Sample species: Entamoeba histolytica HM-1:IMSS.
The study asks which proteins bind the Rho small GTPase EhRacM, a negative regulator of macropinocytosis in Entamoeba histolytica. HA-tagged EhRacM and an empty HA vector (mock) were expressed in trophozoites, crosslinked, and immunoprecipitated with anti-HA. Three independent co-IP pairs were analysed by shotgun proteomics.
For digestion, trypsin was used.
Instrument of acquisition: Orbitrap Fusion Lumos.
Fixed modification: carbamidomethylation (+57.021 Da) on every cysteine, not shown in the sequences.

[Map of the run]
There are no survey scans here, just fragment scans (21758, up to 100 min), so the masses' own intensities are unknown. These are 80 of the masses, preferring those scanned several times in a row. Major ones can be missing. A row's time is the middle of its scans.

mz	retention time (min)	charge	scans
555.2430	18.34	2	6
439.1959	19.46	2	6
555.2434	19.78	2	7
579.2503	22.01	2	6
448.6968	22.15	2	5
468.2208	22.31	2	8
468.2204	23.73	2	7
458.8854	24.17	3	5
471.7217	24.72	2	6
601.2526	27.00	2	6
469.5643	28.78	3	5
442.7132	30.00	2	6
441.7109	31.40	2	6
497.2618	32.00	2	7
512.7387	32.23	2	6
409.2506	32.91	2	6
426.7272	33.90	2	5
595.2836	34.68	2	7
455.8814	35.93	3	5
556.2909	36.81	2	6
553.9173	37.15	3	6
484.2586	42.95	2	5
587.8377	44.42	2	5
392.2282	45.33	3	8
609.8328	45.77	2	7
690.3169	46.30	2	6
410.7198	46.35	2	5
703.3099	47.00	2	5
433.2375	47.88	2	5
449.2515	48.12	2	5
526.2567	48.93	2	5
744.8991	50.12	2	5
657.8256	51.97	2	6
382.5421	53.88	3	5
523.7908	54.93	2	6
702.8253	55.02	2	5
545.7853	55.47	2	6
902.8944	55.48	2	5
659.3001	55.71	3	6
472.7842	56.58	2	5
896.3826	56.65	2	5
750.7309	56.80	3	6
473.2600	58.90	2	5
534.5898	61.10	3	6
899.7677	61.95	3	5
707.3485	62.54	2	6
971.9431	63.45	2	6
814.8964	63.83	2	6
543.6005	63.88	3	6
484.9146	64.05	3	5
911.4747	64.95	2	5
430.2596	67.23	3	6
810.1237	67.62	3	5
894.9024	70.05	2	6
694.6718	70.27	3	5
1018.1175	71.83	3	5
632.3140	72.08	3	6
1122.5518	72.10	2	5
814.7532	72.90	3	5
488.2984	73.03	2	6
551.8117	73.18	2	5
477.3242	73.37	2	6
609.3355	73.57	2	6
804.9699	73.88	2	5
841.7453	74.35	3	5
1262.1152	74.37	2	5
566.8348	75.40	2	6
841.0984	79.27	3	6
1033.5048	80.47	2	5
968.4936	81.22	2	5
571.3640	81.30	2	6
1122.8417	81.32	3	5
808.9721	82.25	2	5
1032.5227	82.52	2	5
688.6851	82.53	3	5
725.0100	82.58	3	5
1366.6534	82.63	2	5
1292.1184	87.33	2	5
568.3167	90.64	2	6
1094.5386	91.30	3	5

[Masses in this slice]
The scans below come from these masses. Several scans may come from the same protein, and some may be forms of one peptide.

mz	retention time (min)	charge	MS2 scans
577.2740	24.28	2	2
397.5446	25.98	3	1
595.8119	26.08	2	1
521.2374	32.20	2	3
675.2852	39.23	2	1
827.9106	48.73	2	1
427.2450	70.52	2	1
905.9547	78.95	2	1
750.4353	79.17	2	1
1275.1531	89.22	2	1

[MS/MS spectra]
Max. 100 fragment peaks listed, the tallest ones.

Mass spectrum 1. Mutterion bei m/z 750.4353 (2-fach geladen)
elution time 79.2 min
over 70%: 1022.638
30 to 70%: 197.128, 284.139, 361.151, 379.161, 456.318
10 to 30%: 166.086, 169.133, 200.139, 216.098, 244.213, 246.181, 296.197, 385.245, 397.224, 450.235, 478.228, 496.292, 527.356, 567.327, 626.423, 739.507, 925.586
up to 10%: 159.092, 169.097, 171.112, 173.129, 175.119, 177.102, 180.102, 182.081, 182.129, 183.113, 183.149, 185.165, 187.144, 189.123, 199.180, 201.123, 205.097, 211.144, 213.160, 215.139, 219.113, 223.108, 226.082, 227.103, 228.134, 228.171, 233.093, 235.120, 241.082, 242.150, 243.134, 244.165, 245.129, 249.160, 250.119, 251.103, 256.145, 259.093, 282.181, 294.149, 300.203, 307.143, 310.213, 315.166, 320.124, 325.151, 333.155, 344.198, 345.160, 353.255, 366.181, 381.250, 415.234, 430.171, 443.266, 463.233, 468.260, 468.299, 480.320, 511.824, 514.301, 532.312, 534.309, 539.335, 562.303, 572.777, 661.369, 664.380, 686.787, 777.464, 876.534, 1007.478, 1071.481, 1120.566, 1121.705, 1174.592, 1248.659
Fragment annotation: {"y2": 246.18, "y4": 456.32, "y5": 527.36, "y6": 626.42, "y7": 739.51, "y8": 925.59, "y9": 1022.64, "y9^2": 511.82, "y10": 1121.71, "b2": 251.10, "b3": 379.16, "b4": 478.23, "y2-18": 228.17, "b2-18": 233.09, "b3-18": 361.15, "a2": 223.11, "a4": 450.24, "internal-API": 282.18, "internal-PIV": 310.21, "internal-SQV": 315.17, "internal-IVAP": 381.25, "internal-PWI": 397.22, "internal-VPWI": 496.29, "internal-PWIVA": 567.33, "internal-PWIVAP": 664.38, "imm W": 159.09}
Best hit: YSQVPWIVAPIVK
Confidence in the match: 99%
From: Non-canonical E2 ubiquitin-conjugating enzyme C-terminal domain-containing protein (EHI_039040, C4LZS5)

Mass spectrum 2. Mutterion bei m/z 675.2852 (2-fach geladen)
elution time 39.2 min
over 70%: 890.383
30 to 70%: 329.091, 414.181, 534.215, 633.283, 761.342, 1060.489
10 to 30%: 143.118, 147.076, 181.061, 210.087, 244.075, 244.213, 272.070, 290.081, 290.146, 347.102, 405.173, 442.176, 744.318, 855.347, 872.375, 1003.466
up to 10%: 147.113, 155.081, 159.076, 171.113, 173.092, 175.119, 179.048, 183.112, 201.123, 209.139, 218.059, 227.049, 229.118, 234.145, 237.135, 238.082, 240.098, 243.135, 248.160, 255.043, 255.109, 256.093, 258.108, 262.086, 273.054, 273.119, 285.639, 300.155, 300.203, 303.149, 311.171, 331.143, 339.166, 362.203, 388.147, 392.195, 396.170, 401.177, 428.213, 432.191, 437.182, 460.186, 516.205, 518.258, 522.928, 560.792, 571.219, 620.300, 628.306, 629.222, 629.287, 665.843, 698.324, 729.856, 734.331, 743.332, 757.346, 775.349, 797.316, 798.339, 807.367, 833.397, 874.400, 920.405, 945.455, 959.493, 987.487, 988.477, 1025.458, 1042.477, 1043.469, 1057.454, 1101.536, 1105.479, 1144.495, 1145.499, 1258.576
Fragment annotation: {"y2": 290.15, "y3": 405.17, "y4": 534.22, "y5": 633.28, "y6": 761.34, "y7": 890.38, "y8": 1003.47, "y9": 1060.49, "b2": 290.08, "b3": 347.10, "b4": 460.19, "y2-17": 273.12, "y3-17": 388.15, "y4-18": 516.21, "y6-18": 743.33, "y6-17": 744.32, "y7-18": 872.38, "y7-17^2": 437.18, "y9-18": 1042.48, "y9-17": 1043.47, "b2-18": 272.07, "b3-18": 329.09, "b4-18": 442.18, "b5-18": 571.22, "b7-18": 798.34, "a2": 262.09, "a4": 432.19, "internal-GI-28": 143.12, "internal-GI": 171.11, "internal-VE-28": 201.12, "internal-CG": 218.06, "internal-VE": 229.12, "internal-EQ-18": 240.10, "internal-IE": 243.14, "internal-EQ": 258.11, "internal-GIE": 300.16, "internal-CGI": 331.14, "internal-EDR": 401.18, "internal-GIEQ": 428.21}
Best hit: ECGIEQVEDRD
Confidence in the match: 99%
From: Proteasome subunit alpha type (EHI_167720, C4M7Z3)

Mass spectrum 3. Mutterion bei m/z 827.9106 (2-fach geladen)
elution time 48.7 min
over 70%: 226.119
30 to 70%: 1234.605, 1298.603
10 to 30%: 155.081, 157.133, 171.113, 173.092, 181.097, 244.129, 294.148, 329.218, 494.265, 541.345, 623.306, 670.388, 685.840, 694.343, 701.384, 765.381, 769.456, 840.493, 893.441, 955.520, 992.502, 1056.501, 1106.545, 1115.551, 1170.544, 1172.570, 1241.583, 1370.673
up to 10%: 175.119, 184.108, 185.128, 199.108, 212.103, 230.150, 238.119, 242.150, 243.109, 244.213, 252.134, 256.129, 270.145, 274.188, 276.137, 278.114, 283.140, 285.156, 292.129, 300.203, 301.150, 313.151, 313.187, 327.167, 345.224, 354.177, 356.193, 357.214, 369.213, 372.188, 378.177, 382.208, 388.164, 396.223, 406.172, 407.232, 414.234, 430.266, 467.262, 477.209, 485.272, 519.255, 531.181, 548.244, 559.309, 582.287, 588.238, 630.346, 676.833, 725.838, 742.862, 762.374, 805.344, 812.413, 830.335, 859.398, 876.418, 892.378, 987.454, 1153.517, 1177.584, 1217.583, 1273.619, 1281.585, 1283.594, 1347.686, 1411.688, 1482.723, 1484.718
Fragment annotation: {"y2": 294.15, "y3": 407.23, "y4": 494.27, "y5": 623.31, "y6": 694.34, "y7": 765.38, "y8": 893.44, "y9": 1056.50, "y10": 1170.54, "y11": 1241.58, "y12": 1298.60, "y13": 1411.69, "y14": 1482.72, "b2": 173.09, "b3": 244.13, "b4": 357.21, "b5": 414.23, "b6": 485.27, "b8": 762.37, "y2-64": 230.15, "y2-18": 276.14, "y4-64": 430.27, "y5-64": 559.31, "y6-64": 630.35, "y7-64": 701.38, "y8-17": 876.42, "y9-64": 992.50, "y10-64": 1106.55, "y10-17": 1153.52, "y11-64": 1177.58, "y12-64": 1234.61, "y12-17": 1281.59, "y13-64": 1347.69, "b2-18": 155.08, "b3-18": 226.12, "b5-18": 396.22, "b6-18": 467.26, "b7-17": 582.29, "a4": 329.22, "internal-AI-28": 157.13, "internal-IG": 171.11, "internal-AI": 185.13, "internal-AIG": 242.15, "internal-GAN": 243.11, "internal-NY": 278.11, "internal-YQ": 292.13, "internal-AIGA": 313.19, "internal-IGAN": 356.19, "internal-NYQ": 406.17, "internal-ANYQ": 477.21}
Best hit: ATAIGANYQAAESIM[Oxidation]K
Confidence in the match: 99%
From: Proteasome subunit alpha type (EHI_167720, C4M7Z3)

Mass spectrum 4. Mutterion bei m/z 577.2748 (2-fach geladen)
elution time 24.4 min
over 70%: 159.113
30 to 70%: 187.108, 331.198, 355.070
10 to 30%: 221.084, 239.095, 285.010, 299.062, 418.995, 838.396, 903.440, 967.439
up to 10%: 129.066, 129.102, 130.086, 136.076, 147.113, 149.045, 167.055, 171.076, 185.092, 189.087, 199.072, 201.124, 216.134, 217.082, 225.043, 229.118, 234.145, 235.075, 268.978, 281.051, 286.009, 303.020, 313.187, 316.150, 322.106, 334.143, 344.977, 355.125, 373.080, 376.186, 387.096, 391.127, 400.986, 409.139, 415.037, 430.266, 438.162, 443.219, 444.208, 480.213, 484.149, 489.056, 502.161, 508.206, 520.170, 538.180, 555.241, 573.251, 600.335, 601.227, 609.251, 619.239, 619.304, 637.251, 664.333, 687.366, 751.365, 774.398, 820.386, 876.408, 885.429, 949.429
Fragment annotation: {"y1": 147.11, "y2": 234.15, "y3": 331.20, "y4": 430.27, "y6": 664.33, "y7": 751.37, "y7^2": 376.19, "y8": 838.40, "y9": 967.44, "b2": 187.11, "b3": 316.15, "y1-18": 129.10, "y1-17": 130.09, "y2-18": 216.13, "y3-18": 313.19, "y6-64": 600.34, "y7-64": 687.37, "y8-64": 774.40, "y8-18": 820.39, "y9-64": 903.44, "y9-18": 949.43, "a2": 159.11, "internal-PS": 185.09, "internal-ES-28": 189.09, "internal-ES-18": 199.07, "internal-VE-28": 201.12, "internal-ES": 217.08, "internal-VE": 229.12, "internal-SM[Oxidation]": 235.08, "internal-SSM[Oxidation]": 322.11, "internal-SM[Oxidation]V": 334.14, "internal-SSSM[Oxidation]": 409.14}
Best hit: SVESSSM[Oxidation]VPSK
Confidence in the match: 99%
From: Proteasome subunit alpha type (EHI_167720, C4M7Z3)

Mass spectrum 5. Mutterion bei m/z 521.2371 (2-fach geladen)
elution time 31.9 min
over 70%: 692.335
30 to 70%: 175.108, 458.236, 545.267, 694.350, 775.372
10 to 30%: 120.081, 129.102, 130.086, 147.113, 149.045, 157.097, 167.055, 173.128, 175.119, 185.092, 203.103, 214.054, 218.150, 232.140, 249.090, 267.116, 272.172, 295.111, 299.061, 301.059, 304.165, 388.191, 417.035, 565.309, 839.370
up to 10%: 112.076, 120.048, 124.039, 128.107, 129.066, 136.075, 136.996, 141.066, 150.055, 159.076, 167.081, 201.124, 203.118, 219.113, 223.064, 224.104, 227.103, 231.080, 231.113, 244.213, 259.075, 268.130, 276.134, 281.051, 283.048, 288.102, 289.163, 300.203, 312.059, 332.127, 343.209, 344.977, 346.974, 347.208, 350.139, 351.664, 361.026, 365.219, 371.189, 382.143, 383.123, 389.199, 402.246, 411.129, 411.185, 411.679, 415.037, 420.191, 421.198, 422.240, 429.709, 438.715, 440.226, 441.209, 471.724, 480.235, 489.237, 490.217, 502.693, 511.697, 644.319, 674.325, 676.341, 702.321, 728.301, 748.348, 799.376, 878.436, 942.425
Fragment annotation: {"y1": 175.12, "y2": 232.14, "y4": 458.24, "y5": 545.27, "y6": 692.34, "y7": 839.37, "y7^2": 420.19, "b2": 203.10, "b3": 350.14, "y4-18": 440.23, "y4-17": 441.21, "y6-18": 674.33, "y7-64": 775.37, "y7-64^2": 388.19, "y7-18^2": 411.19, "y7-17^2": 411.68, "b2-18": 185.09, "b3-18": 332.13, "a2": 175.11, "precursor-64^2": 489.24, "internal-M[Oxidation]FS": 382.14, "imm F": 120.08}
Best hit: TTM[Oxidation]FSPEGR
Confidence in the match: 99%
From: Proteasome subunit alpha type (EHI_167720, C4M7Z3)

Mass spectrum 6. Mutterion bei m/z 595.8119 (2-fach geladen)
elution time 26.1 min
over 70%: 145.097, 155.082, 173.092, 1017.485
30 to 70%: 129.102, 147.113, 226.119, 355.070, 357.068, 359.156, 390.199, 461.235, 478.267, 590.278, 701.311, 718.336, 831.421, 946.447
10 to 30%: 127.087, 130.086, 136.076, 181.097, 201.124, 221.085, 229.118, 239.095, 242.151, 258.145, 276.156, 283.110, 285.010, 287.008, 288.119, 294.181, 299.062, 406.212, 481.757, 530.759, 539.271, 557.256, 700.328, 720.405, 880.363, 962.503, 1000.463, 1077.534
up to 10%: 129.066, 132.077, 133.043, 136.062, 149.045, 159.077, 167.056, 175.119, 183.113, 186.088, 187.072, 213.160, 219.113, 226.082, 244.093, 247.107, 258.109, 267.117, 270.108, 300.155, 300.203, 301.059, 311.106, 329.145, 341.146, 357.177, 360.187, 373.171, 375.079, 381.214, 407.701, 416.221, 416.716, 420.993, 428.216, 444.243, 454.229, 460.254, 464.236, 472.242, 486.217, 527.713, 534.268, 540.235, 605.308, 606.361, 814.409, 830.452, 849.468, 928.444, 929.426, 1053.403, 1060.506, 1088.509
Fragment annotation: {"y1": 147.11, "y2": 294.18, "y3": 381.21, "y4": 478.27, "y5": 606.36, "y6": 720.41, "y8": 962.50, "y8^2": 481.76, "y9": 1077.53, "y9^2": 539.27, "b2": 229.12, "y1-18": 129.10, "y1-17": 130.09, "y4-18": 460.25, "y4-17": 461.24, "y7-18": 830.45, "y7-17^2": 416.22, "y9-17": 1060.51, "y9-17^2": 530.76, "a2": 201.12}
Best hit: LDNQNKPSFK
Confidence in the match: 99%
From: Proteasome subunit alpha type (EHI_167720, C4M7Z3)
Probable second peptide in the scan: ATADLQEANEK (2+), giving b2 173.09, y2 276.16, b4 359.16, y3 390.20, b5 472.24, y5 590.28, y6 718.34, y7 831.42, y8 946.45, y9 1017.49

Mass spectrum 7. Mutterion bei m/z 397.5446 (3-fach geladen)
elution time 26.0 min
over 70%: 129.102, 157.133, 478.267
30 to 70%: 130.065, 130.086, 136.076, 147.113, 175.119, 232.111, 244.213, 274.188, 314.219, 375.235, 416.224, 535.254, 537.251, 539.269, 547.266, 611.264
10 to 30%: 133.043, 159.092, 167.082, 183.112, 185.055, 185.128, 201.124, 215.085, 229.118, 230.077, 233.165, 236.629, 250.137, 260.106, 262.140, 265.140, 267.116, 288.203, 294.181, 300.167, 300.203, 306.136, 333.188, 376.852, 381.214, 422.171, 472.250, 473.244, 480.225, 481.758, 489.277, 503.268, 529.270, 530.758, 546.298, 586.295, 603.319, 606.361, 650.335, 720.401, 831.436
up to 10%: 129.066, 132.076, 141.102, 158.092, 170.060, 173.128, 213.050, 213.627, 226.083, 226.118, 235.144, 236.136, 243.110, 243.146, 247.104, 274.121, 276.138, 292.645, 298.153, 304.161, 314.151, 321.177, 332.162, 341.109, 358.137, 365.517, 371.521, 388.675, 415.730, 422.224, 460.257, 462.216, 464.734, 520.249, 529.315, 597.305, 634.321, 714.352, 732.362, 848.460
Same neutral mass as scan 6, in a different charge state and at about the same time. Shared peaks include scan 6's y1, y2, y3, y4, y5, y6, y8^2 and y9^2.
Fragment annotation: {"y1": 147.11, "y2": 294.18, "y3": 381.21, "y4": 478.27, "y5": 606.36, "y6": 720.40, "y7": 848.46, "y8^2": 481.76, "y9^2": 539.27, "b2": 229.12, "y1-18": 129.10, "y1-17": 130.09, "y4-18": 460.26, "y7-17": 831.44, "y7-18^2": 415.73, "y7-17^2": 416.22, "y8-17^2": 473.24, "y9-17^2": 530.76, "a2": 201.12, "internal-PSF-18": 314.15, "internal-PSF": 332.16, "internal-DNQ": 358.14}
Best hit: LDNQNKPSFK
Confidence in the match: 99%
From: Proteasome subunit alpha type (EHI_167720, C4M7Z3)
Probable second peptide in the scan: M[Oxidation]KWEGGNTVR (3+), giving y1 175.12, y2 274.19, b2 276.14, y3 375.24, b3 462.22, y4 489.28, y5 546.30, y6 603.32, y7 732.36

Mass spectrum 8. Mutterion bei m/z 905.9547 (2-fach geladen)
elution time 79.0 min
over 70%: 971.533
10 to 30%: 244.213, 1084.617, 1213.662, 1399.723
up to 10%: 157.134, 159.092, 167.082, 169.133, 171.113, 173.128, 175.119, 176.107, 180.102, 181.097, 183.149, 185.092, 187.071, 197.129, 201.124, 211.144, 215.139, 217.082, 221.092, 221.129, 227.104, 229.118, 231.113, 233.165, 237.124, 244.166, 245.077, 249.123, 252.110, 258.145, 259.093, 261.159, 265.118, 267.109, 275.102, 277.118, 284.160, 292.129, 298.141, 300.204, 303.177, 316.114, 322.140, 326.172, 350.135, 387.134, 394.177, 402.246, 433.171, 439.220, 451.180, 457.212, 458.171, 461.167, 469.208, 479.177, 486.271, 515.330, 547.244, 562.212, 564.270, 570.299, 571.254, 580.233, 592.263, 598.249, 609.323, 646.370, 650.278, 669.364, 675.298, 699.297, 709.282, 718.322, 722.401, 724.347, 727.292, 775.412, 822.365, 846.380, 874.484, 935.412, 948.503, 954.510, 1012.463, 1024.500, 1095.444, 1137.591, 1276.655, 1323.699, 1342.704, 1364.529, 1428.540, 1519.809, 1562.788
Fragment annotation: {"y1": 175.12, "y2": 303.18, "y3": 402.25, "y4": 515.33, "y5": 646.37, "y6": 775.41, "y7": 874.48, "y8": 971.53, "y8^2": 486.27, "y9": 1084.62, "y10": 1213.66, "y11": 1342.70, "y12": 1399.72, "y13": 1562.79, "b2": 249.12, "b4": 469.21, "b5": 598.25, "b6": 727.29, "y8-17": 954.51, "b2-18": 231.11, "b3-18": 394.18, "b6-18": 709.28, "b7-18": 822.37, "a2": 221.13, "a6": 699.30, "internal-PV-28": 169.13, "internal-IP-28": 183.15, "internal-GE": 187.07, "internal-PV": 197.13, "internal-VE-28": 201.12, "internal-IP": 211.14, "internal-YG": 221.09, "internal-VE": 229.12, "internal-TY-28": 237.12, "internal-EE": 259.09, "internal-TY": 265.12, "internal-GEE": 316.11, "internal-TYG": 322.14, "internal-PVE": 326.17, "internal-YGE": 350.14, "internal-TYGE": 451.18, "internal-PVEM": 457.21, "internal-YGEE": 479.18, "internal-PVEML": 570.30, "internal-PVEMLV": 669.36}
Best hit: FTYGEEIPVEMLVQR
Confidence in the match: 99%
From: Proteasome subunit alpha type (EHI_167720, C4M7Z3)

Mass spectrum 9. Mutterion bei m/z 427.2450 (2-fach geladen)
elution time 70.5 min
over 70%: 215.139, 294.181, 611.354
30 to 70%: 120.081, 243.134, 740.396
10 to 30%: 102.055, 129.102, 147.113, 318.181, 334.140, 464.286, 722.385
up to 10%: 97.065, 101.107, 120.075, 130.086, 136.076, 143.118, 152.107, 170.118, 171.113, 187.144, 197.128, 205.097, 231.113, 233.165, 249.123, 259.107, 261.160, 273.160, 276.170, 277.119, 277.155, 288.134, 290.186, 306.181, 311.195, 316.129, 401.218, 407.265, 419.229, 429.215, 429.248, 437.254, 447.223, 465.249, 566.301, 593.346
Fragment annotation: {"y1": 147.11, "y2": 294.18, "y3": 407.27, "y4": 464.29, "y5": 611.35, "y5^2": 306.18, "y6": 740.40, "b2": 243.13, "b4": 447.22, "y1-18": 129.10, "y1-17": 130.09, "y2-18": 276.17, "y2-17": 277.16, "y6-18": 722.39, "b4-18": 429.22, "a2": 215.14, "a4": 419.23, "internal-GI-28": 143.12, "internal-GI": 171.11, "internal-FG": 205.10, "internal-IF-28": 233.17, "internal-EF-28": 249.12, "internal-EF-18": 259.11, "internal-IF": 261.16, "internal-EF": 277.12, "internal-EFG-18": 316.13, "internal-FGI": 318.18, "internal-EFG": 334.14, "internal-FGIF": 465.25, "imm K": 101.11, "imm E": 102.06, "imm F": 120.08}
Best hit: LEFGIFK
Confidence in the match: 99%
From: Proteasome subunit alpha type (EHI_167720, C4M7Z3)

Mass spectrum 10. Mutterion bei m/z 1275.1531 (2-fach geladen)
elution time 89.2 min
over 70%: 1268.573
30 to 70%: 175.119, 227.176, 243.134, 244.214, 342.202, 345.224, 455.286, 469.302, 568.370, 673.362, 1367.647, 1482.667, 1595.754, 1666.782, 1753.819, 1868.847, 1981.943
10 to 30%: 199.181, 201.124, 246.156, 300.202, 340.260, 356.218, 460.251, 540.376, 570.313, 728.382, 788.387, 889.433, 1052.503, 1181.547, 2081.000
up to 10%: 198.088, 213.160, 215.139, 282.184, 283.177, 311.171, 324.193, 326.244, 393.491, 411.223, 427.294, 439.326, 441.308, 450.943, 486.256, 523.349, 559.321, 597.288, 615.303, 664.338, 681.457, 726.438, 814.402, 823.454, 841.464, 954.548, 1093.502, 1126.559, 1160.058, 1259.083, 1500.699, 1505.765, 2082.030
Fragment annotation: {"y1": 175.12, "y2": 246.16, "y3": 345.22, "y4": 460.25, "y5": 559.32, "y6": 673.36, "y7": 788.39, "y8": 889.43, "y9": 1052.50, "y10": 1181.55, "y11": 1268.57, "y12": 1367.65, "y13": 1482.67, "y14": 1595.75, "y15": 1666.78, "y16": 1753.82, "y17": 1868.85, "y18": 1981.94, "y19": 2081.00, "b2": 227.18, "b3": 340.26, "b4": 469.30, "b5": 568.37, "b6": 681.46, "b9": 954.55, "a2": 199.18, "a4": 441.31, "a5": 540.38, "internal-VL": 213.16, "internal-LE-28": 215.14, "internal-LE": 243.13, "internal-LEV-18": 324.19, "internal-LEV": 342.20, "internal-LLE": 356.22, "internal-LLEV": 455.29}
Best hit: ILLEVLDSALDVSEYTDNVDVAR
Confidence in the match: 99%
From: Non-canonical E2 ubiquitin-conjugating enzyme C-terminal domain-containing protein (EHI_039040, C4LZS5)

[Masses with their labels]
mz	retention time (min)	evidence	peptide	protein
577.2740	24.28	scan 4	SVESSSM[Oxidation]VPSK	Proteasome subunit alpha type (C4M7Z3)
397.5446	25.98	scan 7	LDNQNKPSFK	Proteasome subunit alpha type (C4M7Z3)
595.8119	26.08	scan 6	LDNQNKPSFK	Proteasome subunit alpha type (C4M7Z3)
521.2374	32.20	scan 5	TTM[Oxidation]FSPEGR	Proteasome subunit alpha type (C4M7Z3)
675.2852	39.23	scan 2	ECGIEQVEDRD	Proteasome subunit alpha type (C4M7Z3)
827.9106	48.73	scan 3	ATAIGANYQAAESIM[Oxidation]K	Proteasome subunit alpha type (C4M7Z3)
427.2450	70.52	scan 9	LEFGIFK	Proteasome subunit alpha type (C4M7Z3)
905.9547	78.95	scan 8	FTYGEEIPVEMLVQR	Proteasome subunit alpha type (C4M7Z3)
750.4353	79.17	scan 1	YSQVPWIVAPIVK	Non-canonical E2 ubiquitin-conjugating enzyme C-terminal domain-containing protein (C4LZS5)
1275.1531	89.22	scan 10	ILLEVLDSALDVSEYTDNVDVAR	Non-canonical E2 ubiquitin-conjugating enzyme C-terminal domain-containing protein (C4LZS5)

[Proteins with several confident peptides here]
- Scans 1 and 10: 2 peptides of Non-canonical E2 ubiquitin-conjugating enzyme C-terminal domain-containing protein (EHI_039040, C4LZS5). These scans cover residues 78-100 and 425-437 of its 523 residues.
- Scans 2, 3, 4, 5, 6, 7, 8 and 9: 7 peptides of Proteasome subunit alpha type (EHI_167720, C4M7Z3). These scans cover residues 9-17, 99-113, 161-176, 199-226 and 239-249 of its 249 residues.